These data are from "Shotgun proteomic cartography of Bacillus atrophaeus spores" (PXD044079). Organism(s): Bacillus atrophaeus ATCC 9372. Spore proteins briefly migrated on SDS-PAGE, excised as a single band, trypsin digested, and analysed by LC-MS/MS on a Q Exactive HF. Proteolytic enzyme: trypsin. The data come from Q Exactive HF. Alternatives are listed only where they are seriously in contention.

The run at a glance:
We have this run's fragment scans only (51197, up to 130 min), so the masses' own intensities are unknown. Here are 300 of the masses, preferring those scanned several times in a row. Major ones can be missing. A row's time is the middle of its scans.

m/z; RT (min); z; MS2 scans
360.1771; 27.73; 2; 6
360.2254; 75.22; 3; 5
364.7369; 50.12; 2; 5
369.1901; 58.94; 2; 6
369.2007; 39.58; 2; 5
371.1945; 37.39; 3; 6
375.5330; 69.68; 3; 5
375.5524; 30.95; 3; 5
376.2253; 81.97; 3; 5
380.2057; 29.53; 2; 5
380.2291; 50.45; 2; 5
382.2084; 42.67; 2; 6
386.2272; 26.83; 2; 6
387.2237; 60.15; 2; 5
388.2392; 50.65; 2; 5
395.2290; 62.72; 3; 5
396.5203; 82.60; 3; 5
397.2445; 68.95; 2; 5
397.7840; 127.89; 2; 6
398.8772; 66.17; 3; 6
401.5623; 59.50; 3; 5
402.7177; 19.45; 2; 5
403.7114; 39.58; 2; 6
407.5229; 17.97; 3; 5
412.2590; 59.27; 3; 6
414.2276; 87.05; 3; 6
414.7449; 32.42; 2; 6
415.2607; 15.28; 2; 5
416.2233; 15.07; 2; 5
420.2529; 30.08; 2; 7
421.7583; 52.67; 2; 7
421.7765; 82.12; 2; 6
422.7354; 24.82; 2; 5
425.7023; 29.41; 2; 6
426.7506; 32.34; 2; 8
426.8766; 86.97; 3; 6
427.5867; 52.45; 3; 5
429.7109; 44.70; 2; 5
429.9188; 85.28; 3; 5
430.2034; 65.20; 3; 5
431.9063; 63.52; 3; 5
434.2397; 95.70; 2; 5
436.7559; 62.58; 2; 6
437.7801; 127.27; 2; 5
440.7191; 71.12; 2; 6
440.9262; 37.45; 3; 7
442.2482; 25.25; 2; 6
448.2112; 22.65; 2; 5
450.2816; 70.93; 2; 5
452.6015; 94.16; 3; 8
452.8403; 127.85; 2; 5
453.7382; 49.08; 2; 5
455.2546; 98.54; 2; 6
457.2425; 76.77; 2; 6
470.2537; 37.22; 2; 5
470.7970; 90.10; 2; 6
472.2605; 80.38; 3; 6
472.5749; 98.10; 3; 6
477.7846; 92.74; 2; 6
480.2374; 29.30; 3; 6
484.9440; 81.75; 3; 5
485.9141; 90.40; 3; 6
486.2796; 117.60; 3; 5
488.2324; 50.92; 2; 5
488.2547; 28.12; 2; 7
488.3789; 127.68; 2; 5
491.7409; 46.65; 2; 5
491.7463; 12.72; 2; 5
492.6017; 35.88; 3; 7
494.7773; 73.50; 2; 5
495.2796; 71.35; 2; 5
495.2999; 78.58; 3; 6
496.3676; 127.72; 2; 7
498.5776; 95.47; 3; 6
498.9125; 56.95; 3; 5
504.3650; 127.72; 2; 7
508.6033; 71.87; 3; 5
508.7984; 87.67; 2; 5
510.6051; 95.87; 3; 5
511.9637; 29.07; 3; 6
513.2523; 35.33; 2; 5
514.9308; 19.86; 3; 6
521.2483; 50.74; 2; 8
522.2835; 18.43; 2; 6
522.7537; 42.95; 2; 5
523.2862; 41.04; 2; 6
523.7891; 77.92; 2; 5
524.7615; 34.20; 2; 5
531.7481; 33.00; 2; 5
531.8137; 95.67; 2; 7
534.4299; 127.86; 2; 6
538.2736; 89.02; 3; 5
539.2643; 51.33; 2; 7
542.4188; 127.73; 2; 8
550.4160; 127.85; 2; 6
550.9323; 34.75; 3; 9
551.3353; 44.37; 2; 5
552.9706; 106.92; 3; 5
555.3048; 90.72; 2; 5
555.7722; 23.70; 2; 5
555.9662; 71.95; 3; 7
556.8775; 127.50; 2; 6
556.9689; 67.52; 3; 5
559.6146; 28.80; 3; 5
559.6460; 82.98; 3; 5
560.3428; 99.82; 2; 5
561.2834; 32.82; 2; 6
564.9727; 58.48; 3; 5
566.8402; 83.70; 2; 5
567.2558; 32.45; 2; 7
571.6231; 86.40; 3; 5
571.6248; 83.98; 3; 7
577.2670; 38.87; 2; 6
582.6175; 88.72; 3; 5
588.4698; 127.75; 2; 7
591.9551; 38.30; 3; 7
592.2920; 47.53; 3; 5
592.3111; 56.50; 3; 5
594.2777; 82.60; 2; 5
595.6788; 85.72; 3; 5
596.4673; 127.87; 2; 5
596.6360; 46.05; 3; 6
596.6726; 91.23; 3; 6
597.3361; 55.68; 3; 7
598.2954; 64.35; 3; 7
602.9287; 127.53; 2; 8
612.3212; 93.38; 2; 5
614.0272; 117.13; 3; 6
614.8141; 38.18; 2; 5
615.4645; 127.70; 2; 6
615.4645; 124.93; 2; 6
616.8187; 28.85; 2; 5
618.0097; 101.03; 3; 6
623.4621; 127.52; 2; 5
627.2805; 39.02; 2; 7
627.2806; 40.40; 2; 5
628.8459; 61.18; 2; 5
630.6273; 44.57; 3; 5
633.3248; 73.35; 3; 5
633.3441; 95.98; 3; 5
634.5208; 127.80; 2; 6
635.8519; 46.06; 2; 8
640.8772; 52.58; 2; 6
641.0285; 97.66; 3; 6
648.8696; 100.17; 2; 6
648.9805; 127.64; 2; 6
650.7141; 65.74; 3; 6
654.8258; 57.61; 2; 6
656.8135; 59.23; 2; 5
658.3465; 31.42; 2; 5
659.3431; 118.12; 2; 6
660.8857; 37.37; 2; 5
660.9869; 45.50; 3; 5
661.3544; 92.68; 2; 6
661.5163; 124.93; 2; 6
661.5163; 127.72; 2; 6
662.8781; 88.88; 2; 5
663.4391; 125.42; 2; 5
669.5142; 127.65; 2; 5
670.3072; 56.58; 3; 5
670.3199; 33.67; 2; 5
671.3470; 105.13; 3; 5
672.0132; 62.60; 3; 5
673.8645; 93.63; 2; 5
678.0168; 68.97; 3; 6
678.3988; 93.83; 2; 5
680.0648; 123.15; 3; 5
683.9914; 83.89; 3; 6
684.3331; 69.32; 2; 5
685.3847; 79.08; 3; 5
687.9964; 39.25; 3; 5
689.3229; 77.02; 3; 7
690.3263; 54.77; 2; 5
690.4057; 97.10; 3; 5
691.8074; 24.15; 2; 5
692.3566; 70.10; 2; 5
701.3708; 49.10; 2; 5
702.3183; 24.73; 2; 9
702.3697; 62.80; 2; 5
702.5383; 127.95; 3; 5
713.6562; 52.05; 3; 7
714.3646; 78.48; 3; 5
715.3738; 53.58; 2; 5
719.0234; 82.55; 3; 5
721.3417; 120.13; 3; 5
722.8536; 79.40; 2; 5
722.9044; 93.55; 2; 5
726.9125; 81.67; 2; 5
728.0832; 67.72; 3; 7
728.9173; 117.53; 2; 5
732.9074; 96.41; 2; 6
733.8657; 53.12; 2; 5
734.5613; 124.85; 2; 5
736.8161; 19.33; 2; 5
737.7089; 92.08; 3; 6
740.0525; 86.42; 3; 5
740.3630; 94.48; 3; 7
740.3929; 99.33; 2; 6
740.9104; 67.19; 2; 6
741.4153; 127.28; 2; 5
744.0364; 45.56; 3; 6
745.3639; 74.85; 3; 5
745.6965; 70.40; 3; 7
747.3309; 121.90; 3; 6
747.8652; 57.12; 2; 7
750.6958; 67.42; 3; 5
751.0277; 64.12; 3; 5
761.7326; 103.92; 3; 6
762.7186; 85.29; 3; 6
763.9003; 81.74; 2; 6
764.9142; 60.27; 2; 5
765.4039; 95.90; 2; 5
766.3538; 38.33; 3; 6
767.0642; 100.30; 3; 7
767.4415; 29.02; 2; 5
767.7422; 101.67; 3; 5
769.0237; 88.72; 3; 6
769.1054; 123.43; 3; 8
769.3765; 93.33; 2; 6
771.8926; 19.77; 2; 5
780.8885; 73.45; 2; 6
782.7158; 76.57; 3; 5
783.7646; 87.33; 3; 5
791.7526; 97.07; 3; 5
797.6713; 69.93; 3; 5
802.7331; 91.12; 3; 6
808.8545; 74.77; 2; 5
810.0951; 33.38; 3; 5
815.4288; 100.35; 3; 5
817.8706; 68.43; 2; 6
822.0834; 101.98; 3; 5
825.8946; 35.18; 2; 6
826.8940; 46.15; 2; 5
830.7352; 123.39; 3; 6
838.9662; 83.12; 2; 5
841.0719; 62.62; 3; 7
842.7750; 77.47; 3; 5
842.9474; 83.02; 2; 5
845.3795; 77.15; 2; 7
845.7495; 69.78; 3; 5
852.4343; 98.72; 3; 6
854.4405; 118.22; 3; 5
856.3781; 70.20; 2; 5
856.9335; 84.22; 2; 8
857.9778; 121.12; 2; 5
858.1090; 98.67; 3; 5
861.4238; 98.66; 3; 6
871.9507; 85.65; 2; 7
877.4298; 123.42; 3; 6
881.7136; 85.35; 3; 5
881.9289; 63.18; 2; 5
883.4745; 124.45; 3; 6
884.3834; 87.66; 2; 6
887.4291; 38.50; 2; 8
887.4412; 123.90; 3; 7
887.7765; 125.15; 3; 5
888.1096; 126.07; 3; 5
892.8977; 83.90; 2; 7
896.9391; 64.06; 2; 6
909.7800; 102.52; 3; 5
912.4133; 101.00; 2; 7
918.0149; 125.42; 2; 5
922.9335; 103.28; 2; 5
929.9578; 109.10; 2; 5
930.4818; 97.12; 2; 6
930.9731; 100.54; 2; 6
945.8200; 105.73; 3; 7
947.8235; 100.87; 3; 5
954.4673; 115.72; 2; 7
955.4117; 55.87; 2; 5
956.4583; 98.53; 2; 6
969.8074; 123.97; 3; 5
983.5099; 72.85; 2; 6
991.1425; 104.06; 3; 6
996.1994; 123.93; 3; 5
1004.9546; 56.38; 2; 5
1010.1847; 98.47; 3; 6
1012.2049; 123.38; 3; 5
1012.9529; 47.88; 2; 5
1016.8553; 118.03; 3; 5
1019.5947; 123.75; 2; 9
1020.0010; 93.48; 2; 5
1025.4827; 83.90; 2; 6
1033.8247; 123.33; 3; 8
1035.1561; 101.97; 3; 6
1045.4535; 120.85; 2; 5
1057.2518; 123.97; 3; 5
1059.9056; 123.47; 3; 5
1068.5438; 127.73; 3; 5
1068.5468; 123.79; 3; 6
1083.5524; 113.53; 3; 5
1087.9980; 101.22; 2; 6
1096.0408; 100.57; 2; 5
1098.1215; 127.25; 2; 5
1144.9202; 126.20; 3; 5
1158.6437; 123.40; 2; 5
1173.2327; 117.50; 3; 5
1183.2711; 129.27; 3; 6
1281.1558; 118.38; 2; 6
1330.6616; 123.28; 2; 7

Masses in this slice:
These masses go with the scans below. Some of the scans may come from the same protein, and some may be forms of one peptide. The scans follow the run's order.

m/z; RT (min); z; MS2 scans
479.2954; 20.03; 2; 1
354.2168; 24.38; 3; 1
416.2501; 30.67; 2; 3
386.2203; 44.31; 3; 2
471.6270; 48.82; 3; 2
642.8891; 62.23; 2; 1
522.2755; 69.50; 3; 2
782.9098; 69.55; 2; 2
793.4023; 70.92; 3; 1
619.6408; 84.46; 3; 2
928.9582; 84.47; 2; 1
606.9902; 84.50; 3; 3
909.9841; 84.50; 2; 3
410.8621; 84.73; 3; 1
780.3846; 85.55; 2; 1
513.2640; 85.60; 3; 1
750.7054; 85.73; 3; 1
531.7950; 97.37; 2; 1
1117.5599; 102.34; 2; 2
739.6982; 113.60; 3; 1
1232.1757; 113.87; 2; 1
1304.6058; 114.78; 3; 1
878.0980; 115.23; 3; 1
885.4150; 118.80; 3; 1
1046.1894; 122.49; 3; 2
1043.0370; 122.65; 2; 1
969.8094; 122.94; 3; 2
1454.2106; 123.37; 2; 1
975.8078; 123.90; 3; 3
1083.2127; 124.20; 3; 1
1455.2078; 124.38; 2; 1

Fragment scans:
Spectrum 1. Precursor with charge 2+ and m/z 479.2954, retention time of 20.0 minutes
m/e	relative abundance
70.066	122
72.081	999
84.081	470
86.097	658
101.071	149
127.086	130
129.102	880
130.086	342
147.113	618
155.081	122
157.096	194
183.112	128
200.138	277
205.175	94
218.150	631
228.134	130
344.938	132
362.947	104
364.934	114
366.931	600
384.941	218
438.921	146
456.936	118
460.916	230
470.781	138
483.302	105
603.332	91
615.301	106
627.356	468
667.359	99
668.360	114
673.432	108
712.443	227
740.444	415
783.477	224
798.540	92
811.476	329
Putative IDs:
  RQVVSGIAK (99%)
Source protein: Methionine--tRNA ligase (metG, A0ABM5M3D2)
Ion assignments: 72.081 V immonium, 129.102 y1-H2O, 86.097 L/I immonium, 218.150 y2, 147.113 y1, 84.081 K-NH3 immonium, 627.356 b6, 740.444 b7, 130.086 y1-NH3, 811.476 b8, 200.138 y2-H2O, 712.443 a7, 783.477 y8-H2O, 101.071 Q immonium, 470.781 precursor-NH3^2, 228.134 int. QV, 673.432 y7, 483.302 b4

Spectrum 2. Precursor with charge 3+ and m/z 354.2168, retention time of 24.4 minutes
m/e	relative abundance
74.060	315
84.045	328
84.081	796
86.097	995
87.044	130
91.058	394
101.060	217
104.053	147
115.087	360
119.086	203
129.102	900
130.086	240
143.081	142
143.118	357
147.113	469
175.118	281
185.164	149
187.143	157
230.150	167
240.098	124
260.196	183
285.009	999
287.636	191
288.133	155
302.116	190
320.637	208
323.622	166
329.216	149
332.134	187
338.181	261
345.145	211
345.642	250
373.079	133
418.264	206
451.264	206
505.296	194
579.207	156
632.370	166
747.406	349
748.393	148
Putative IDs:
  TKVLNSGTLK (99%)
Source protein: Pyruvate kinase (BATR1942_12375, A0ABM5M011)
Ion assignments: 86.097 L/I immonium, 129.102 y1-H2O, 84.081 K-NH3 immonium, 147.113 y1, 74.060 y1^2, 130.086 y1-NH3, 418.264 y4, 505.296 y5, 260.196 y2, 230.150 b2, 329.216 b3

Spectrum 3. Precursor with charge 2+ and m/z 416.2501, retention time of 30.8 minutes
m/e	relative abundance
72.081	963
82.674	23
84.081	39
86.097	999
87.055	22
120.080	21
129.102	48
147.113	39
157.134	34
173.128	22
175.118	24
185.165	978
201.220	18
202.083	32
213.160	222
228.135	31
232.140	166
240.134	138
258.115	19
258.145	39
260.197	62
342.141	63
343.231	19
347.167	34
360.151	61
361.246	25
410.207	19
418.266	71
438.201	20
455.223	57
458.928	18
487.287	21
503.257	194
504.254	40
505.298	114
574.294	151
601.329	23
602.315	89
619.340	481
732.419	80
Against scan 2, the neutral mass is about 229.14 Da lighter. The peaks in common include that scan's y1, y2, y4 and y5.
Putative IDs:
  VLNSGTLK (99%)
Source protein: Pyruvate kinase (BATR1942_12375, A0ABM5M011)
Ion assignments: 86.097 L/I immonium, 185.165 a2, 72.081 V immonium, 619.340 y6, 213.160 b2, 505.298 y5, 602.315 y6-NH3, 732.419 y7, 418.266 y4, 260.197 y2, 360.151 int. NSGT, 129.102 y1-H2O, 84.081 K-NH3 immonium, 147.113 y1, 202.083 int. NS, 228.135 int. LN, 361.246 y3, 601.329 y6-H2O, 87.055 N immonium, 487.287 y5-H2O, 343.231 y3-H2O
Likely also present: GSLAGVDGR, charge 2, m/z 416.22; its peaks: 175.118 y1, 232.140 y2, 258.145 b3, 347.167 y3, 503.257 y5, 574.294 y6

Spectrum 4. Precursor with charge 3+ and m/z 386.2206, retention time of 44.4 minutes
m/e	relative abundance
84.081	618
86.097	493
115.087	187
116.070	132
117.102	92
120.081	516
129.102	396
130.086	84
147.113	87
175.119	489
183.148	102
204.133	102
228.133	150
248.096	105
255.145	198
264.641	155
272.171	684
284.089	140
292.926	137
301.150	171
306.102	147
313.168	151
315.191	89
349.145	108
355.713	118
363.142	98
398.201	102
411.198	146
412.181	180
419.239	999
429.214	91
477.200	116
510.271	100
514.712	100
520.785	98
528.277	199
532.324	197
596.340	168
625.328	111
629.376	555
Putative IDs:
  VQKGDPLFPR (99%)
Source protein: Methionine--tRNA ligase (metG, A0ABM5M3D2)
Ion assignments: 419.239 y3, 272.171 y2, 84.081 K-NH3 immonium, 629.376 y5, 120.081 F immonium, 86.097 L/I immonium, 175.119 y1, 528.277 b5, 255.145 y2-NH3, 532.324 y4, 301.150 int. KGD, 264.641 b5^2, 313.168 b6^2, 228.133 b2, 625.328 b6, 398.201 int. KGDP, 510.271 b5-H2O, 315.191 y5^2

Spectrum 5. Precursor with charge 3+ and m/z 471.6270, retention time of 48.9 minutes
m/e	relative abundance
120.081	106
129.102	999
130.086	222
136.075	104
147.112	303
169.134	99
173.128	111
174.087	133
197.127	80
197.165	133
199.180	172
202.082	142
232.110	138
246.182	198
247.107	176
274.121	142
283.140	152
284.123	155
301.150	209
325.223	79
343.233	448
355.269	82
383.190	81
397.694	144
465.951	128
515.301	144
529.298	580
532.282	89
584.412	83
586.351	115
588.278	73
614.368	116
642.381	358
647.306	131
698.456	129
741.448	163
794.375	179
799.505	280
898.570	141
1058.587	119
Putative IDs:
  KLIC[Carbamidomethyl]VTNLKPVK (99%)
Source protein: Methionine--tRNA ligase (metG, A0ABM5M3D2)
Ion assignments: 129.102 y1-H2O, 343.233 y3, 147.112 y1, 799.505 y7, 130.086 y1-NH3, 246.182 y2, 515.301 b4, 898.570 y8, 698.456 y6, 465.951 precursor-NH3^3, 614.368 b5, 586.351 y10^2, 169.134 b3-H2O^2, 584.412 y5, 355.269 b3, 325.223 y3-H2O
Likely also present: NSVLPADVK, charge 2, m/z 471.77; its peaks: 202.082 b2, 301.150 b3, 529.298 y5, 642.381 y6, 741.448 y7

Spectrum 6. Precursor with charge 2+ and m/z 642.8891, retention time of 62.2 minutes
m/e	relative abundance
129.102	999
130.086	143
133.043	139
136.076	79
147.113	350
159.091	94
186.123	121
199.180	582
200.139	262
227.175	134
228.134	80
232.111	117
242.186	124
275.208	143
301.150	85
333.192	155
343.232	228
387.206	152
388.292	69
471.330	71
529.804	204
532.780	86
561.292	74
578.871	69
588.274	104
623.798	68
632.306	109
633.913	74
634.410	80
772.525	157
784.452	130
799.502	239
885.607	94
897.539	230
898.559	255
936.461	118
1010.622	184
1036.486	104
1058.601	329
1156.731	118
Compared with scan 5, this peptide measures about 128.10 Da lighter. Recurring here: scan 5's y1, y3 and y7. Moved by the same mass: that scan's b3 to 227.175 (b2 here), b4 to 387.206 (b3 here).
Putative IDs:
  LIC[Carbamidomethyl]VTNLKPVK (99%)
Source protein: Methionine--tRNA ligase (metG, A0ABM5M3D2)
Ion assignments: 129.102 y1-H2O, 199.180 a2, 147.113 y1, 1058.601 y9, 799.502 y7, 343.232 y3, 529.804 y9^2, 387.206 b3, 130.086 y1-NH3, 133.043 C(cam) immonium, 227.175 b2, 471.330 y4
Likely also present: KGDVLGTLILKK, charge 2, m/z 642.92; its peaks: 186.123 b2, 275.208 y2, 301.150 b3, 388.292 y3, 772.525 y7, 784.452 b8, 885.607 y8, 897.539 b9, 1010.622 b10, 1156.731 y11

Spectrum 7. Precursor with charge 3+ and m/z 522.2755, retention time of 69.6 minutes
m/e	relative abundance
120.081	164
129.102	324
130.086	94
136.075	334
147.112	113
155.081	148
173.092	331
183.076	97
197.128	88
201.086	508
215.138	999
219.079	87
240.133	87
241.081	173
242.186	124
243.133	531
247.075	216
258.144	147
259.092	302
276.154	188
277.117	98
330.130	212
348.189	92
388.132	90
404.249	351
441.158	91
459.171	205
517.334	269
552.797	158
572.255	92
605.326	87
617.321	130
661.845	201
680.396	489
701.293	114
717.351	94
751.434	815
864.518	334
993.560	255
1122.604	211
Putative IDs:
  LEAEEEIAYIKEK (99%)
Source protein: Methionine--tRNA ligase (metG, A0ABM5M3D2)
Ion assignments: 215.138 a2, 751.434 y6, 243.133 b2, 201.086 int. EA, 680.396 y5, 404.249 y3, 864.518 y7, 136.075 Y immonium, 173.092 int. EA-CO, 129.102 y1-H2O, 259.092 int. EE, 517.334 y4, 993.560 y8, 330.130 int. EAE, 1122.604 y9, 459.171 int. EAEE, 661.845 y11^2, 276.154 y2, 241.081 int. EE-H2O, 552.797 y9-H2O^2, 258.144 y2-H2O, 617.321 y10-H2O^2, 242.186 int. IK, 701.293 b6, 147.112 y1, 183.076 int. EA-H2O, 130.086 y1-NH3, 348.189 int. IAY, 572.255 b5, 388.132 int. EEE

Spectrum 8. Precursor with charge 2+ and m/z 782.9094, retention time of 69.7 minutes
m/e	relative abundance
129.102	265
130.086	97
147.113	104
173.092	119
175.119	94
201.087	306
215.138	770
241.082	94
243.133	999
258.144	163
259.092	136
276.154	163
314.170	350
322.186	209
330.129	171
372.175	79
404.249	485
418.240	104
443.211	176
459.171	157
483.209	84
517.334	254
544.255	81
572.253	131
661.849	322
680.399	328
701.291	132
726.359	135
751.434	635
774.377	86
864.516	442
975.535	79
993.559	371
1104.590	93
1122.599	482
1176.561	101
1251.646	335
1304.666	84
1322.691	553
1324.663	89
Same neutral mass as scan 7, at another charge and at about the same time. Shared peaks include that scan's y3, y4, y5, y6, y7, y8, y9 and y11^2.
Putative IDs:
  LEAEEEIAYIKEK (99%)
Source protein: Methionine--tRNA ligase (metG, A0ABM5M3D2)
Ion assignments: 243.133 b2, 215.138 a2, 751.434 y6, 1322.691 y11, 404.249 y3, 1122.599 y9, 864.516 y7, 993.559 y8, 314.170 b3, 1251.646 y10, 680.399 y5, 661.849 y11^2, 201.087 int. EA, 129.102 y1-H2O, 517.334 y4, 443.211 b4, 330.129 int. EAE, 276.154 y2, 258.144 y2-H2O, 459.171 int. EAEE, 259.092 int. EE, 726.359 y12^2, 701.291 b6, 572.253 b5, 173.092 int. EA-CO, 147.113 y1, 130.086 y1-NH3, 241.082 int. EE-H2O, 1104.590 y9-H2O, 1304.666 y11-H2O, 372.175 int. EEI

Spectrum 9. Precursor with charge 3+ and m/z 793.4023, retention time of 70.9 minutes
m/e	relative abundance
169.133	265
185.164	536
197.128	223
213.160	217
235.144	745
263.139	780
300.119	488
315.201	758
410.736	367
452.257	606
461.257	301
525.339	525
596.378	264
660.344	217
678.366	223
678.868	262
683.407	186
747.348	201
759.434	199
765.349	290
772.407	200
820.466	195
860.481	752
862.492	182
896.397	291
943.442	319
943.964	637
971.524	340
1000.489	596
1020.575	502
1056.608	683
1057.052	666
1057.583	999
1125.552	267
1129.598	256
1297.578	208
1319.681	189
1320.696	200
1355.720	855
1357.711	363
Putative IDs:
  KC[Carbamidomethyl]NALGKPVITATQMLDSM[Oxidation]QR (85%)
  another sequence or form (15%)
Source protein: Pyruvate kinase (BATR1942_12375, A0ABM5M011)
Ion assignments: 896.397 y7, 765.349 y6, 1125.552 y20^2, 1297.578 y11, 747.348 y6-H2O, 772.407 b7

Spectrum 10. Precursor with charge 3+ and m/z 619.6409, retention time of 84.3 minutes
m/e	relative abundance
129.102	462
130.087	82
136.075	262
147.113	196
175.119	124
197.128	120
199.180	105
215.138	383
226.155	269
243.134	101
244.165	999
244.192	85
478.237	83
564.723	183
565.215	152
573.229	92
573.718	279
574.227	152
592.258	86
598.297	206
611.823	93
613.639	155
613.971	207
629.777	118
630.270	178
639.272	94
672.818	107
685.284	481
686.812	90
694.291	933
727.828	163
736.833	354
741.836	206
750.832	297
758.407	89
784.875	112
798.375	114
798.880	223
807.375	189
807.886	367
Putative IDs:
  ELLEEHNAGDIQIIPK plus a calcium ion in place of two protons (+37.947 Da), site not determined (40%)
  another sequence or form (60%)
Source protein: Pyruvate kinase (BATR1942_12375, A0ABM5M011), if the peptide is right
Ion assignments: 244.165 y2, 694.291 b12^2, 685.284 b12-H2O^2, 129.102 y1-H2O, 215.138 a2, 807.886 y14^2, 750.832 b13^2, 573.718 b10^2, 226.155 y2-H2O, 798.880 y14-H2O^2, 613.971 precursor-NH3^3, 741.836 b13-H2O^2, 147.113 y1, 807.375 b14^2, 564.723 b10-H2O^2, 630.270 b11^2, 613.639 precursor-H2O^3, 565.215 b10-NH3^2, 798.375 b14-H2O^2, 243.134 b2, 130.087 y1-NH3

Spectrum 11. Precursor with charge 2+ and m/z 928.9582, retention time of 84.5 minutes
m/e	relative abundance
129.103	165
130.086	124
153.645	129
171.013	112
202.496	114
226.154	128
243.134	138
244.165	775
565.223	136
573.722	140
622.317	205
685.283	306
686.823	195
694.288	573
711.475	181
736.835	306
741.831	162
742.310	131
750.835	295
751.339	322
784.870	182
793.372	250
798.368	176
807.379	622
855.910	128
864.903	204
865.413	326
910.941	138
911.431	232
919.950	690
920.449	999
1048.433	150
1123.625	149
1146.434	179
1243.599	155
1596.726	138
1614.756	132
Putative IDs:
  ELLEEHNAGDIQIIPK with a calcium ion in place of two protons (+37.947 Da) (unlocalised) (90%)
Source protein: Pyruvate kinase (BATR1942_12375, A0ABM5M011)
Ion assignments: 920.449 precursor-NH3^2, 244.165 y2, 919.950 precursor-H2O^2, 807.379 b14^2, 694.288 b12^2, 865.413 b7, 751.339 y13^2, 685.283 b12-H2O^2, 750.835 b13^2, 622.317 y11^2, 686.823 y12^2, 711.475 y6, 1146.434 b10, 798.368 b14-H2O^2, 129.103 y1-H2O, 741.831 b13-H2O^2, 1243.599 y11, 573.722 b10^2, 243.134 b2, 1596.726 b14-NH3, 1614.756 y14, 742.310 b13-NH3^2, 855.910 b15^2, 226.154 y2-H2O, 130.086 y1-NH3

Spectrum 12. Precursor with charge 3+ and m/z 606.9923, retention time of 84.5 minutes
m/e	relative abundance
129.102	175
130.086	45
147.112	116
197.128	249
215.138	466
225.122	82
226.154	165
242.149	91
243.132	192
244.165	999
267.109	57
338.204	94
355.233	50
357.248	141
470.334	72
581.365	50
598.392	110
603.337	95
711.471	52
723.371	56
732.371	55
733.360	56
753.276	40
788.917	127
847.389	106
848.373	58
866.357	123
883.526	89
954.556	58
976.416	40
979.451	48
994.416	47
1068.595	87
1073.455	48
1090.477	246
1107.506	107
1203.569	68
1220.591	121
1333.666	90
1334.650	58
Relative to scan 11, this peptide measures about 37.95 Da lighter. The peaks in common include that scan's b2, y2 and y6. Shifted by that mass, divided by the ion's charge: that scan's y11^2 to 603.337, y13^2 to 732.371.
Putative IDs:
  ELLEEHNAGDIQIIPK (99%)
Source protein: Pyruvate kinase (BATR1942_12375, A0ABM5M011)
Ion assignments: 244.165 y2, 215.138 a2, 1090.477 b10-H2O, 243.132 b2, 129.102 y1-H2O, 226.154 y2-H2O, 357.248 y3, 788.917 y14^2, 147.112 y1, 598.392 y5, 847.389 b7-H2O, 603.337 y11^2, 338.204 b3-H2O, 242.149 int. IQ, 883.526 y8, 1068.595 y10, 225.122 b2-H2O, 470.334 y4, 1203.569 b11-H2O, 954.556 y9, 848.373 b7-NH3, 267.109 int. EH, 723.371 y13-H2O^2, 733.360 b6-H2O, 732.371 y13^2, 711.471 y6, 355.233 int. IQI, 581.365 y5-NH3, 130.086 y1-NH3

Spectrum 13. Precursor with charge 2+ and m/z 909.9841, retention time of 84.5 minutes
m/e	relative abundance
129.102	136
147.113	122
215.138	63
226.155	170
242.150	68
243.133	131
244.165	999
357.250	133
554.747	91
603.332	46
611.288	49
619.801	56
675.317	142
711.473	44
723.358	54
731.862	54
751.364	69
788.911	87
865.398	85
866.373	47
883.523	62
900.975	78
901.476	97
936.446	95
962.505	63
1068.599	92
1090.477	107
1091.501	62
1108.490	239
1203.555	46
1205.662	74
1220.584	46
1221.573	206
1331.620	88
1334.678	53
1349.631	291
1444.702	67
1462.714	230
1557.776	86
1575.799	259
Same neutral mass as scan 12, in a different charge state and at about the same time. Recurring here: scan 12's y1, y2, y3, y6, y8, y10, y11^2 and y14^2.
Putative IDs:
  ELLEEHNAGDIQIIPK (99%)
Source protein: Pyruvate kinase (BATR1942_12375, A0ABM5M011)
Ion assignments: 244.165 y2, 1349.631 b12, 1575.799 b14, 1108.490 b10, 1462.714 b13, 1221.573 b11, 226.155 y2-H2O, 675.317 b12^2, 129.102 y1-H2O, 357.250 y3, 243.133 b2, 147.113 y1, 1090.477 b10-H2O, 901.476 precursor-NH3^2, 936.446 b8, 1068.599 y10, 554.747 b10^2, 1331.620 b12-H2O, 788.911 y14^2, 1557.776 b14-H2O, 865.398 b7, 900.975 precursor-H2O^2, 1205.662 y11, 751.364 b6, 242.150 int. IQ, 1444.702 b13-H2O, 215.138 a2, 883.523 y8, 731.862 b13^2, 611.288 b11^2, 1203.555 b11-H2O, 603.332 y11^2, 711.473 y6

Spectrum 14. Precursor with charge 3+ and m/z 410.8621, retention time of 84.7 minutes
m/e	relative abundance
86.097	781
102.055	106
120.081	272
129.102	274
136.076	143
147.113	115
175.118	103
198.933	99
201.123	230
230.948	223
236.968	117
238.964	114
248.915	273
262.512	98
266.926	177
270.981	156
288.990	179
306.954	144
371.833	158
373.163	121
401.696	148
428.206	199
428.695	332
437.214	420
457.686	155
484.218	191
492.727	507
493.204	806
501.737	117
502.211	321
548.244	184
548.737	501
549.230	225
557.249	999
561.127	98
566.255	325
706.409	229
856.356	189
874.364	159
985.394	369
Putative IDs: unassigned

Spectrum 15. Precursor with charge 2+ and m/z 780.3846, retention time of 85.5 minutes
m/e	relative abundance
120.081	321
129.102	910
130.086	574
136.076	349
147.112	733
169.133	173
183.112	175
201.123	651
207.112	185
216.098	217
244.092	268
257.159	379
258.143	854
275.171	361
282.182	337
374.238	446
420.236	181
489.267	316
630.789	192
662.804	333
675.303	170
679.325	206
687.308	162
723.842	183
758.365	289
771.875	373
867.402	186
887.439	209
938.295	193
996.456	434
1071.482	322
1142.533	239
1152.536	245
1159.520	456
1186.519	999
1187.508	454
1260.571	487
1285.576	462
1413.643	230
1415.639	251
Putative IDs:
  ISVTYEGLADDVQK plus a sodium ion in place of a proton (+21.982 Da), site not determined (90%)
Source protein: Pyruvate kinase (BATR1942_12375, A0ABM5M011)
Ion assignments: 1186.519 b11, 129.102 y1-H2O, 258.143 y2-NH3, 147.112 y1, 201.123 b2, 130.086 y1-NH3, 1260.571 y11, 1285.576 b12, 1159.520 y10, 374.238 y3, 996.456 y9, 257.159 y2-H2O, 771.875 precursor-NH3^2, 275.171 y2, 136.076 Y immonium, 282.182 b3-H2O, 1071.482 b10, 489.267 y4, 1413.643 b13, 630.789 y11^2, 867.402 y8, 723.842 y13^2, 183.112 b2-H2O

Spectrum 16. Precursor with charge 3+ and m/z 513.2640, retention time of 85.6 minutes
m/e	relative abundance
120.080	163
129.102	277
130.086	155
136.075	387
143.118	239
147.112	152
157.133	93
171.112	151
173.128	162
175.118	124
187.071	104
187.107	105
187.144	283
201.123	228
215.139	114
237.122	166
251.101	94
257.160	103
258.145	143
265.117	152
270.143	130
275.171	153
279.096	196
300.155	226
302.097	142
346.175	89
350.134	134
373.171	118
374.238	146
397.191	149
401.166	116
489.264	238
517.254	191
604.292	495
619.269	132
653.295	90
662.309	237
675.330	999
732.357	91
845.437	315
Against scan 15, this peptide measures about 21.98 Da lighter. The peaks in common include that scan's b2, y1, y2, y3 and y4. Moved by the same mass: that scan's y8 to 845.437.
Putative IDs:
  ISVTYEGLADDVQK (99%)
Source protein: Pyruvate kinase (BATR1942_12375, A0ABM5M011)
Ion assignments: 675.330 y6, 604.292 y5, 136.075 Y immonium, 845.437 y8, 129.102 y1-H2O, 143.118 int. GL-CO, 489.264 y4, 201.123 b2, 300.155 int. EGL, 237.122 int. TY-CO, 173.128 a2, 130.086 y1-NH3, 275.171 y2, 265.117 int. TY, 147.112 y1, 171.112 int. GL, 374.238 y3, 258.145 y2-NH3, 302.097 int. ADD, 350.134 int. YEG, 401.166 int. ADDV, 187.107 int. SV, 187.071 int. EG, 257.160 y2-H2O, 732.357 b7-H2O

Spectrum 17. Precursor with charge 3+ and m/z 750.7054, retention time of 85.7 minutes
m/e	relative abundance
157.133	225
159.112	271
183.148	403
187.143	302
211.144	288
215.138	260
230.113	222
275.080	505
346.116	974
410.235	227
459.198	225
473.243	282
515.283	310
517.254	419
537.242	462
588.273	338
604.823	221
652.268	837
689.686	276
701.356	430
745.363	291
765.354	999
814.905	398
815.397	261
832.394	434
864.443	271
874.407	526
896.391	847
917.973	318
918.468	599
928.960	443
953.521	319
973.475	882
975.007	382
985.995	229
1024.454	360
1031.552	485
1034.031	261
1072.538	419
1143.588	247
Putative IDs:
  C[Carbamidomethyl]NALGKPVITATQMLDSM[Oxidation]QR (90%)
Source protein: Pyruvate kinase (BATR1942_12375, A0ABM5M011)
Ion assignments: 765.354 y6, 346.116 b3, 896.391 y7, 652.268 y5, 275.080 b2, 537.242 y4, 832.394 y7-CH4SO, 701.356 y6-CH4SO, 1024.454 y8, 588.273 y5-CH4SO, 953.521 b9, 473.243 y4-CH4SO, 459.198 b4, 604.823 b12-H2O^2
Likely also present: TIAAAVVEVEPGGMR, charge 2, m/z 750.40; its peaks: 215.138 b2, 517.254 y5, 745.363 y7, 874.407 y8, 973.475 y9, 1072.538 y10

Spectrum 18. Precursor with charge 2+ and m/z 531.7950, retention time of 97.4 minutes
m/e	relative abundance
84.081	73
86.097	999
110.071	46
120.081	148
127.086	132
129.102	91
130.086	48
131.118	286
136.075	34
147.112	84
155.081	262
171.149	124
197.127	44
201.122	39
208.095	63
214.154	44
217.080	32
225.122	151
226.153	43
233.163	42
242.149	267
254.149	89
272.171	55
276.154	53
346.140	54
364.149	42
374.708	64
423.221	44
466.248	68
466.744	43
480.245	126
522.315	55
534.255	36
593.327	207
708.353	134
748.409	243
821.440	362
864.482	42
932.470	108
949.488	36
Putative IDs:
  LQLDLGFEK (99%)
Source protein: Methionine--tRNA ligase (metG, A0ABM5M3D2)
Ion assignments: 86.097 L/I immonium, 821.440 y7, 242.149 b2, 593.327 y5, 225.122 b2-NH3, 120.081 F immonium, 708.353 y6, 480.245 y4, 932.470 y8-NH3, 129.102 y1-H2O, 147.112 y1, 84.081 K-NH3 immonium, 466.248 y8-H2O^2, 276.154 y2, 130.086 y1-NH3, 423.221 y3, 214.154 a2, 466.744 y8-NH3^2, 949.488 y8

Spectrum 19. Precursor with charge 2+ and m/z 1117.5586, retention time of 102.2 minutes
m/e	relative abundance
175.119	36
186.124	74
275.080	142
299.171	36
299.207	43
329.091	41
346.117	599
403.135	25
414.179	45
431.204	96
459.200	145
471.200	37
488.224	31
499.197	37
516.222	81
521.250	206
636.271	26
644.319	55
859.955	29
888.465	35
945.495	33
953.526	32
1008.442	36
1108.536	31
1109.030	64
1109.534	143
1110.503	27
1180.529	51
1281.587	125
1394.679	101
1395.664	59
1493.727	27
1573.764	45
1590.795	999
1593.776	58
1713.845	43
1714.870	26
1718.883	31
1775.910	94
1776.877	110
Relative to scan 17, the neutral mass is about 15.99 Da lighter. Recurring here: that scan's b2, b3, b4 and b9. Moved by the same mass: scan 17's y4 to 521.250, y5 to 636.271, y8 to 1008.442.
Putative IDs:
  C[Carbamidomethyl]NALGKPVITATQMLDSMQR (99%)
Source protein: Pyruvate kinase (BATR1942_12375, A0ABM5M011)
Ion assignments: 1590.795 y14, 346.117 b3, 521.250 y4, 459.200 b4, 1109.534 precursor-NH3^2 M+1, 275.080 b2, 1281.587 y11, 1394.679 y12, 431.204 a4, 1775.910 y16, 516.222 b5, 186.124 int. GK, 1109.030 precursor-NH3^2, 644.319 b6, 1180.529 y10, 1573.764 y14-NH3, 299.207 int. LGK, 1713.845 b16, 329.091 b3-NH3, 499.197 b5-NH3, 1008.442 y8, 175.119 y1, 299.171 int. NAL, 888.465 y16^2, 953.526 b9, 1718.883 y15, 1108.536 precursor-H2O^2, 488.224 a5, 859.955 y15^2, 1493.727 y13, 636.271 y5

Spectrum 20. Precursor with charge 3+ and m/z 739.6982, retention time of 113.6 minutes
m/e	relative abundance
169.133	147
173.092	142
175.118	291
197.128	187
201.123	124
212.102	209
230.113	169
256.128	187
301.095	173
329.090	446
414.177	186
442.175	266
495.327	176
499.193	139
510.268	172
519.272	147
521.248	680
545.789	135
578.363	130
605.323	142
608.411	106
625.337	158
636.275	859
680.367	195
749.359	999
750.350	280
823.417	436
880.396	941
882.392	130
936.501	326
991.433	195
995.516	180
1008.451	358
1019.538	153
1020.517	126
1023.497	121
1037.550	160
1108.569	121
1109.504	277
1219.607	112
Relative to scan 19, the neutral mass is about 17.03 Da lighter. Shared peaks include that scan's y1, y4, y5 and y8. Shifted by that mass: that scan's b3 to 329.090, b4 to 442.175, b5 to 499.193, b9 to 936.501.
Putative IDs:
  C[Pyro-carbamidomethyl]NALGKPVITATQMLDSMQR (70%)
  another sequence or form (30%)
Source protein: Pyruvate kinase (BATR1942_12375, A0ABM5M011), if the peptide is right
Ion assignments: 749.359 y6, 880.396 y7, 636.275 y5, 521.248 y4, 329.090 b3, 823.417 b8, 1008.451 y8, 936.501 b9, 175.118 y1, 1109.504 y9, 442.175 b4, 212.102 int. TQ-H2O, 991.433 y8-NH3, 197.128 int. PV, 414.177 a4, 301.095 a3, 510.268 b10-H2O^2, 230.113 int. TQ, 1037.550 b10, 1019.538 b10-H2O, 519.272 b10^2, 169.133 int. PV-CO, 173.092 int. TA, 605.323 b12^2, 499.193 b5, 545.789 b11-H2O^2, 1020.517 b10-NH3, 1108.569 b11

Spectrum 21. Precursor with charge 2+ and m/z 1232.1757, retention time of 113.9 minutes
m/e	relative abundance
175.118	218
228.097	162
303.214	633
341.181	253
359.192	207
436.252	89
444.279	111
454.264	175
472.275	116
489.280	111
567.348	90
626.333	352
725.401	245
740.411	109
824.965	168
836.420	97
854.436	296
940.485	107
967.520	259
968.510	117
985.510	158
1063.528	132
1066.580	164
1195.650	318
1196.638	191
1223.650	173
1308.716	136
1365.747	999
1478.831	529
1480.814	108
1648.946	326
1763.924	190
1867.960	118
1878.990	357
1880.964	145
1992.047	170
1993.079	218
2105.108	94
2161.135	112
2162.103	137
Putative IDs:
  GSTILLDDGLIGLEVLEVHADKR (99%)
Source protein: Pyruvate kinase (BATR1942_12375, A0ABM5M011)
Ion assignments: 1365.747 y12, 303.214 y2, 1478.831 y13, 1878.990 y17, 626.333 y5, 1648.946 y15, 1195.650 y10, 854.436 y7, 967.520 y8, 341.181 b4-H2O, 725.401 y6, 175.118 y1, 359.192 b4, 454.264 b5-H2O, 1223.650 precursor-NH3^2, 1992.047 y18, 824.965 y15^2, 1066.580 y9, 228.097 b3-H2O, 985.510 b10, 1308.716 y11, 472.275 b5, 2161.135 b21, 489.280 y4, 444.279 a5, 567.348 b6-H2O

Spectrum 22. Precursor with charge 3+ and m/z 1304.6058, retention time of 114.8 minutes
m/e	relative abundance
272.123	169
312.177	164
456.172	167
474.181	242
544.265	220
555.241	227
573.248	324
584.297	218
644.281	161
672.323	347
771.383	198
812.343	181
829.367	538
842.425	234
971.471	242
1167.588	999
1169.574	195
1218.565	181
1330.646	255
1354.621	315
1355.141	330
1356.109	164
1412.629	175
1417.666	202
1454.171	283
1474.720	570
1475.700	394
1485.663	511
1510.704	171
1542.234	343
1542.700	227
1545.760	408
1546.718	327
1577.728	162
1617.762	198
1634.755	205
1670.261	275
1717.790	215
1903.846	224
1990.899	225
Putative IDs:
  AEASDVANAIFDGTDAIM[Oxidation]LSGETAAGSYPVEAVQTMHR (99%)
Source protein: Pyruvate kinase (BATR1942_12375, A0ABM5M011)
Ion assignments: 1167.588 y10, 1474.720 y13, 829.367 b9, 1485.663 y28^2, 1545.760 y14, 672.323 y5, 1542.234 y29^2, 573.248 b6, 1354.621 y26^2, 1670.261 y32^2, 1330.646 y11, 474.181 b5, 971.471 y8, 842.425 y7, 555.241 b6-H2O, 1990.899 y19, 1903.846 b19-H2O, 544.265 y4, 584.297 y10^2, 1717.790 y16, 1634.755 y31^2, 1417.666 y12, 771.383 y6, 812.343 b9-NH3, 272.123 b3, 456.172 b5-H2O, 312.177 y2, 1577.728 y30^2, 644.281 b7

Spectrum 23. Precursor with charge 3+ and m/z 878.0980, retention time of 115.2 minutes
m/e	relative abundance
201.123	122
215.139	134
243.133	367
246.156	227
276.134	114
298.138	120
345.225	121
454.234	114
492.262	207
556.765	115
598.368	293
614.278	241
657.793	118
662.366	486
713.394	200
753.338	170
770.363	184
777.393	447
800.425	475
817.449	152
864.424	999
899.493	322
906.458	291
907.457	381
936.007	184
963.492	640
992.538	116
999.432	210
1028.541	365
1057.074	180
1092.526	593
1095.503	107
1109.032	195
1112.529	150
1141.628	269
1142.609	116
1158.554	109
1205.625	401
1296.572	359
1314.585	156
Putative IDs:
  IENQEGVDNIDSILEVSDGLM[Oxidation]VAR (99%)
Source protein: Pyruvate kinase (BATR1942_12375, A0ABM5M011)
Ion assignments: 864.424 y8, 963.492 y9, 1092.526 y10, 662.366 y6, 800.425 y8-CH4SO, 777.393 y7, 1205.625 y11, 243.133 b2, 1028.541 y10-CH4SO, 1296.572 b12-H2O, 899.493 y9-CH4SO, 598.368 y6-CH4SO, 1141.628 y11-CH4SO, 614.278 b5, 246.156 y2, 999.432 b9, 492.262 y4, 713.394 y7-CH4SO, 770.363 b7, 753.338 b7-NH3, 1314.585 b12, 1112.529 b10, 215.139 a2, 201.123 int. SI, 345.225 y3, 1095.503 b10-NH3

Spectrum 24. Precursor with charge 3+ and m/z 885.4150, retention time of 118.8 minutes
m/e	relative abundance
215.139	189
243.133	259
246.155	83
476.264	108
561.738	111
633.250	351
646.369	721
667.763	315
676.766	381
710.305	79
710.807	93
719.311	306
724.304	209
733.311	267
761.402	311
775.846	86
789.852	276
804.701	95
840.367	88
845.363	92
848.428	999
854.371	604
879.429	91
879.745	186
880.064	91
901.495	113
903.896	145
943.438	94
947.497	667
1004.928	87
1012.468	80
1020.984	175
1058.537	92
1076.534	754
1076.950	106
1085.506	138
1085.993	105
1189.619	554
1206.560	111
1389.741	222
Putative IDs:
  IENQEGVDNIDSILEVSDGLMVAR with a calcium ion in place of two protons (+37.947 Da); the site is not settled (90%)
Source protein: Pyruvate kinase (BATR1942_12375, A0ABM5M011)
Ion assignments: 848.428 y8, 1076.534 y10, 646.369 y6, 947.497 y9, 1189.619 y11, 761.402 y7, 243.133 b2, 1389.741 y13, 215.139 a2, 879.745 precursor-NH3^3, 1020.984 y19^2, 1085.506 y20^2, 1206.560 y22^2, 476.264 y4, 804.701 y22^3, 1058.537 y10-H2O, 246.155 y2, 1012.468 y19-NH3^2

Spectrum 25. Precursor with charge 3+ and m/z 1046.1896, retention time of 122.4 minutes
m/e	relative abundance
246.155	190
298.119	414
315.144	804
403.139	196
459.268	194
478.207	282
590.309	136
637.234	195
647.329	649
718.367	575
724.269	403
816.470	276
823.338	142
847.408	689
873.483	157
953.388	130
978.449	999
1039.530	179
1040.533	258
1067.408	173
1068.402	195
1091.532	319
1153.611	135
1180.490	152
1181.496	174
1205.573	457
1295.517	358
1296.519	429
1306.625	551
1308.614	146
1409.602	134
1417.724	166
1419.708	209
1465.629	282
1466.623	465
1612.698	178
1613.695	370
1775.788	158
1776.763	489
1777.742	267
Putative IDs:
  TKIVC[Carbamidomethyl]TIGPASESIEMLTNLMEAGMNVAR (90%)
Source protein: Pyruvate kinase (BATR1942_12375, A0ABM5M011)
Ion assignments: 978.449 y9, 847.408 y8, 647.329 y6, 718.367 y7, 1306.625 y12, 1205.573 y11, 1091.532 y10, 816.470 b7, 1419.708 y13, 459.268 y4, 246.155 y2, 873.483 b8, 590.309 y5
Likely also present: WQYFGIDLDEVSSFSC[Carbamidomethyl]H, charge 2, m/z 1045.45; its peaks: 315.144 b2, 403.139 y3, 478.207 b3, 724.269 y6, 823.338 y7, 1067.408 y9, 1180.490 y10, 1295.517 y11, 1465.629 y13, 1612.698 y14

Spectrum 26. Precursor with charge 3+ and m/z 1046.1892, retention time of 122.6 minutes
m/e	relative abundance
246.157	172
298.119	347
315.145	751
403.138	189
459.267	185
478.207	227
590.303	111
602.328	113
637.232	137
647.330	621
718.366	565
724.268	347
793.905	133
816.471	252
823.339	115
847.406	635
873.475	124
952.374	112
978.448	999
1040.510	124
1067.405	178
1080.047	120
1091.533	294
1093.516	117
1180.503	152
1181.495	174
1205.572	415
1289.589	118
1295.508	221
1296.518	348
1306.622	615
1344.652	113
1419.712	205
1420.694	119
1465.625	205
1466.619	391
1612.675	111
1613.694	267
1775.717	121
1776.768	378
The same precursor as scan 25 and at about the same time. The peaks in common include scan 25's y6, y7, y8, y9, y10, y11, y12 and y13.
Putative IDs:
  TKIVC[Carbamidomethyl]TIGPASESIEMLTNLMEAGMNVAR (99%)
Source protein: Pyruvate kinase (BATR1942_12375, A0ABM5M011)
Ion assignments: 978.448 y9, 847.406 y8, 647.330 y6, 1306.622 y12, 718.366 y7, 1205.572 y11, 1091.533 y10, 816.471 b7, 1419.712 y13, 459.267 y4, 246.157 y2, 793.905 b15^2, 873.475 b8, 1040.510 precursor-NH3^3, 1080.047 b20^2, 1289.589 y12-NH3, 602.328 b5, 590.303 y5
Likely also present: WQYFGIDLDEVSSFSC[Carbamidomethyl]H, charge 2, m/z 1045.45; its peaks: 315.145 b2, 403.138 y3, 478.207 b3, 724.268 y6, 823.339 y7, 1067.405 y9, 1465.625 y13

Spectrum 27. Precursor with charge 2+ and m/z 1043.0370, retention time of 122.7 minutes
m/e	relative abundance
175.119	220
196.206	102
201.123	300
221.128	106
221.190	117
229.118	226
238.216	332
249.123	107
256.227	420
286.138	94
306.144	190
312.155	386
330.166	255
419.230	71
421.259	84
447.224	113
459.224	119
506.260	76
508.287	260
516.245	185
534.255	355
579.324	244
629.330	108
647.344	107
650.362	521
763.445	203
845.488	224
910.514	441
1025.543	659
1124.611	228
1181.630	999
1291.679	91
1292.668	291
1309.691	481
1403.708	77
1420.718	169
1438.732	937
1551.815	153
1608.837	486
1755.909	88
Putative IDs:
  DITFGIEQGVDFIAASFVR (99%)
Source protein: Pyruvate kinase (BATR1942_12375, A0ABM5M011)
Ion assignments: 1181.630 y11, 1438.732 y13, 1025.543 y9, 650.362 y6, 1608.837 y15, 1309.691 y12, 910.514 y8, 312.155 b3-H2O, 534.255 b5, 201.123 a2, 1292.668 y12-NH3, 508.287 y4, 330.166 b3, 579.324 y5, 1124.611 y10, 229.118 b2, 175.119 y1, 763.445 y7, 306.144 int. TFG, 516.245 b5-H2O, 1420.718 y13-H2O, 1551.815 y14, 459.224 b4-H2O, 447.224 int. FGIE, 629.330 b6-H2O, 647.344 b6, 249.123 int. TF, 221.128 int. TF-CO, 1291.679 y12-H2O, 1755.909 y16, 421.259 y3, 506.260 a5, 419.230 int. ITFG

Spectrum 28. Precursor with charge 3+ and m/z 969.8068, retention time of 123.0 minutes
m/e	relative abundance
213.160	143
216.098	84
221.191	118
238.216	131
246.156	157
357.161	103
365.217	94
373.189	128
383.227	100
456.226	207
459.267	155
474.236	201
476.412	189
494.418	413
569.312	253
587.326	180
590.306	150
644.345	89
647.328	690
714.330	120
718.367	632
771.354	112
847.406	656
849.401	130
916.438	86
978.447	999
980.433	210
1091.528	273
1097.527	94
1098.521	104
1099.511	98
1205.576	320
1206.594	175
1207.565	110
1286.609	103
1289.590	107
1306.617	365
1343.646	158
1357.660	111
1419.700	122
Relative to scan 26, this peptide measures about 229.15 Da lighter. Shared peaks include scan 26's y6, y7, y8, y9, y10, y11, y12 and y13. Moved by the same mass: scan 26's b5 to 373.189 (b3 here), b7 to 587.326 (b5 here).
Putative IDs:
  IVC[Carbamidomethyl]TIGPASESIEMLTNLMEAGMNVAR (99%)
Source protein: Pyruvate kinase (BATR1942_12375, A0ABM5M011)
Ion assignments: 978.447 y9, 647.328 y6, 847.406 y8, 718.367 y7, 1306.617 y12, 1205.576 y11, 1091.528 y10, 569.312 b5-H2O, 456.226 b4-H2O, 474.236 b4, 587.326 b5, 246.156 y2, 459.267 y4, 590.306 y5, 213.160 b2, 373.189 b3, 1419.700 y13, 1357.660 b13, 1289.590 y12-NH3, 1097.527 b11-H2O, 644.345 b6, 216.098 int. TN

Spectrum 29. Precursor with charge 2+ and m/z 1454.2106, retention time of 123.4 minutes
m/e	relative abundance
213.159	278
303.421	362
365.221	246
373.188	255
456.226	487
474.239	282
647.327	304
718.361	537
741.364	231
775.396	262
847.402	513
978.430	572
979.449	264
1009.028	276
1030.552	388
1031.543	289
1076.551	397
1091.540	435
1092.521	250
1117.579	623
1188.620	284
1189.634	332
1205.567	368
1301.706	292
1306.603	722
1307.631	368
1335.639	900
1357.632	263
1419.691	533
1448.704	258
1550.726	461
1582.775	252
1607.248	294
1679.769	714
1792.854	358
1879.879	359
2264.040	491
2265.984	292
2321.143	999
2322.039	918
The same neutral mass as scan 28, at another charge and at about the same time. Shared peaks include scan 28's y6, y7, y8, y9, y10, y11, y12 and y13.
Putative IDs:
  IVC[Carbamidomethyl]TIGPASESIEMLTNLMEAGMNVAR (99%)
Source protein: Pyruvate kinase (BATR1942_12375, A0ABM5M011)
Ion assignments: 1306.603 y12, 1679.769 y15, 978.430 y9, 718.361 y7, 1419.691 y13, 847.402 y8, 2264.040 y21, 456.226 b4-H2O, 1550.726 y14, 1091.540 y10, 1205.567 y11, 1879.879 y17, 1792.854 y16, 647.327 y6, 474.239 b4, 213.159 b2, 1357.632 b13, 373.188 b3

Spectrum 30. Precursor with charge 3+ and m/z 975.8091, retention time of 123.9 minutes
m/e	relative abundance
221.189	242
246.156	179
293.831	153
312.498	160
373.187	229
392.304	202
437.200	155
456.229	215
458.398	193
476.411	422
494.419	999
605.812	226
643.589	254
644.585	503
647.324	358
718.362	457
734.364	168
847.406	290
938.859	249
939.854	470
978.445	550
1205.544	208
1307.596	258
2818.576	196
Putative IDs:
  IVC[Carbamidomethyl]TIGPASESIEM[Oxidation]LTNLMEAGMNVAR isolated at M+2 (50%)
  IVC[Carbamidomethyl]TIGPASESIEM[Oxidation]LTN[Deamidated]LMEAGMNVAR isolated at M+1 (10%)
  another sequence or form (40%)
The 1 Da shift has two readings: isotope or deamidation.
Source protein: Pyruvate kinase (BATR1942_12375, A0ABM5M011), if the peptide is right
Ion assignments for the leading candidate: 978.445 y9, 718.362 y7, 647.324 y6, 847.406 y8, 373.187 b3, 456.229 b4-H2O, 246.156 y2

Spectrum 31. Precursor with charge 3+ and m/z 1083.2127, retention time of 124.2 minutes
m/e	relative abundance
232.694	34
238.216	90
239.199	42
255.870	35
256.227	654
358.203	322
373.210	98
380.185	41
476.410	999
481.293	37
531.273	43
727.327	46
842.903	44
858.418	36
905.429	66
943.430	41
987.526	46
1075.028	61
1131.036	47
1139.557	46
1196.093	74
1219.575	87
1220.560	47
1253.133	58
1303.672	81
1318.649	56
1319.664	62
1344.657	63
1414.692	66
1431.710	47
Putative IDs:
  TREMEN[Deamidated]GAIELVAGTELIVTMDEVLGTPEK isolated at M+1 (45%)
  TREMENGAIELVAGTELIVTMDEVLGTPEK isolated at M+2 (15%)
  another sequence or form (40%)
The 1 Da shift has two readings: isotope or deamidation.
Source protein: Pyruvate kinase (BATR1942_12375, A0ABM5M011), if the peptide is right
Ion assignments for the leading candidate: 373.210 y3, 1219.575 y11, 1414.692 y13-NH3, 1344.657 b12, 1319.664 y12 M+1, 1318.649 y12, 1431.710 y13, 842.903 b16-H2O^2, 531.273 y5

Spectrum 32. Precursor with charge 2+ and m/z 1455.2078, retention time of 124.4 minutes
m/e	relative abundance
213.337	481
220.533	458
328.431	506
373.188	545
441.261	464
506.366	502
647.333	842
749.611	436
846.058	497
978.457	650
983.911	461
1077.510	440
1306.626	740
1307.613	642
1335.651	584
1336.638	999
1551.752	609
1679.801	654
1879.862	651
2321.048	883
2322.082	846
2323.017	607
Putative IDs:
  IVC[Carbamidomethyl]TIGPASESIEMLTN[Deamidated]LMEAGMNVAR isolated at M+1 (45%)
  IVC[Carbamidomethyl]TIGPASESIEMLTNLMEAGMNVAR isolated at M+2 (15%)
  another sequence or form (40%)
The 1 Da shift has two readings: isotope or deamidation.
Source protein: Pyruvate kinase (BATR1942_12375, A0ABM5M011), if the peptide is right
Ion assignments for the leading candidate: 2322.082 y22, 647.333 y6, 978.457 y9, 1307.613 y12, 1551.752 y14, 373.188 b3, 441.261 y4-H2O

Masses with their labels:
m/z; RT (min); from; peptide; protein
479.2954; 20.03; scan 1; RQVVSGIAK; metG
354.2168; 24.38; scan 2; TKVLNSGTLK; Pyruvate kinase (A0ABM5M011)
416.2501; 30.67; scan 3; VLNSGTLK; Pyruvate kinase (A0ABM5M011)
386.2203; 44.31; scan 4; VQKGDPLFPR; metG
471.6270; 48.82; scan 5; KLIC[Carbamidomethyl]VTNLKPVK; metG
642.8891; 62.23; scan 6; LIC[Carbamidomethyl]VTNLKPVK; metG
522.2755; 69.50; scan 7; LEAEEEIAYIKEK; metG
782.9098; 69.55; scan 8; LEAEEEIAYIKEK; metG
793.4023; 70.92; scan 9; KC[Carbamidomethyl]NALGKPVITATQMLDSM[Oxidation]QR; Pyruvate kinase (A0ABM5M011)
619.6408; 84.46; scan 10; ELLEEHNAGDIQIIPK with a calcium ion in place of two protons (+37.947 Da) (unlocalised) (only a guess); Pyruvate kinase (A0ABM5M011), if the peptide is right
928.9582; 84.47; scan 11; ELLEEHNAGDIQIIPK with a calcium ion in place of two protons (+37.947 Da); the site is not settled; Pyruvate kinase (A0ABM5M011)
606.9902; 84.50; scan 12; ELLEEHNAGDIQIIPK; Pyruvate kinase (A0ABM5M011)
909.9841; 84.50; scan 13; ELLEEHNAGDIQIIPK; Pyruvate kinase (A0ABM5M011)
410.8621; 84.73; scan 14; unassigned; -
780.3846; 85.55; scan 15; ISVTYEGLADDVQK + a sodium ion in place of a proton (+21.982 Da) (site open); Pyruvate kinase (A0ABM5M011)
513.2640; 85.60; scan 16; ISVTYEGLADDVQK; Pyruvate kinase (A0ABM5M011)
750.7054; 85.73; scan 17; C[Carbamidomethyl]NALGKPVITATQMLDSM[Oxidation]QR; Pyruvate kinase (A0ABM5M011)
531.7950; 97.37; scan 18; LQLDLGFEK; metG
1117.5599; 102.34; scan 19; C[Carbamidomethyl]NALGKPVITATQMLDSMQR; Pyruvate kinase (A0ABM5M011)
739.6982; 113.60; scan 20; C[Pyro-carbamidomethyl]NALGKPVITATQMLDSMQR (uncertain); Pyruvate kinase (A0ABM5M011), if the peptide is right
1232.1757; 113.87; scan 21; GSTILLDDGLIGLEVLEVHADKR; Pyruvate kinase (A0ABM5M011)
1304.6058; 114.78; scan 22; AEASDVANAIFDGTDAIM[Oxidation]LSGETAAGSYPVEAVQTMHR; Pyruvate kinase (A0ABM5M011)
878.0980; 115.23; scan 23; IENQEGVDNIDSILEVSDGLM[Oxidation]VAR; Pyruvate kinase (A0ABM5M011)
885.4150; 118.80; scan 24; IENQEGVDNIDSILEVSDGLMVAR with a calcium ion in place of two protons (+37.947 Da) (unlocalised); Pyruvate kinase (A0ABM5M011)
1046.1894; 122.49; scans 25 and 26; TKIVC[Carbamidomethyl]TIGPASESIEMLTNLMEAGMNVAR; Pyruvate kinase (A0ABM5M011)
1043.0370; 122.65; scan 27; DITFGIEQGVDFIAASFVR; Pyruvate kinase (A0ABM5M011)
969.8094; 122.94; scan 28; IVC[Carbamidomethyl]TIGPASESIEMLTNLMEAGMNVAR; Pyruvate kinase (A0ABM5M011)
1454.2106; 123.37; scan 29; IVC[Carbamidomethyl]TIGPASESIEMLTNLMEAGMNVAR; Pyruvate kinase (A0ABM5M011)
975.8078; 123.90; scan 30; IVC[Carbamidomethyl]TIGPASESIEM[Oxidation]LTNLMEAGMNVAR isolated at M+2 (only a guess); Pyruvate kinase (A0ABM5M011), if the peptide is right
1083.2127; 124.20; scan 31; TREMEN[Deamidated]GAIELVAGTELIVTMDEVLGTPEK isolated at M+1 (only a guess); Pyruvate kinase (A0ABM5M011), if the peptide is right
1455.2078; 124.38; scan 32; IVC[Carbamidomethyl]TIGPASESIEMLTN[Deamidated]LMEAGMNVAR isolated at M+1 (only a guess); Pyruvate kinase (A0ABM5M011), if the peptide is right

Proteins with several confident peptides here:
- Scans 1, 4, 5, 6, 7, 8 and 18: 6 peptides of Methionine--tRNA ligase (metG, A0ABM5M3D2). These scans cover residues 513-535, 590-607 and 618-629 of its 664 residues.
- Scans 2, 3, 9, 11, 12, 13, 15, 16, 17, 19, 21, 22, 23, 24, 25, 26, 27, 28 and 29: 12 peptides of Pyruvate kinase (BATR1942_12375, A0ABM5M011). These scans cover residues 4-32, 104-140, 144-153, 177-195, 205-244, 266-286 and 293-330 of its 585 residues. Scans 10, 20, 30, 31 and 32 may belong here too.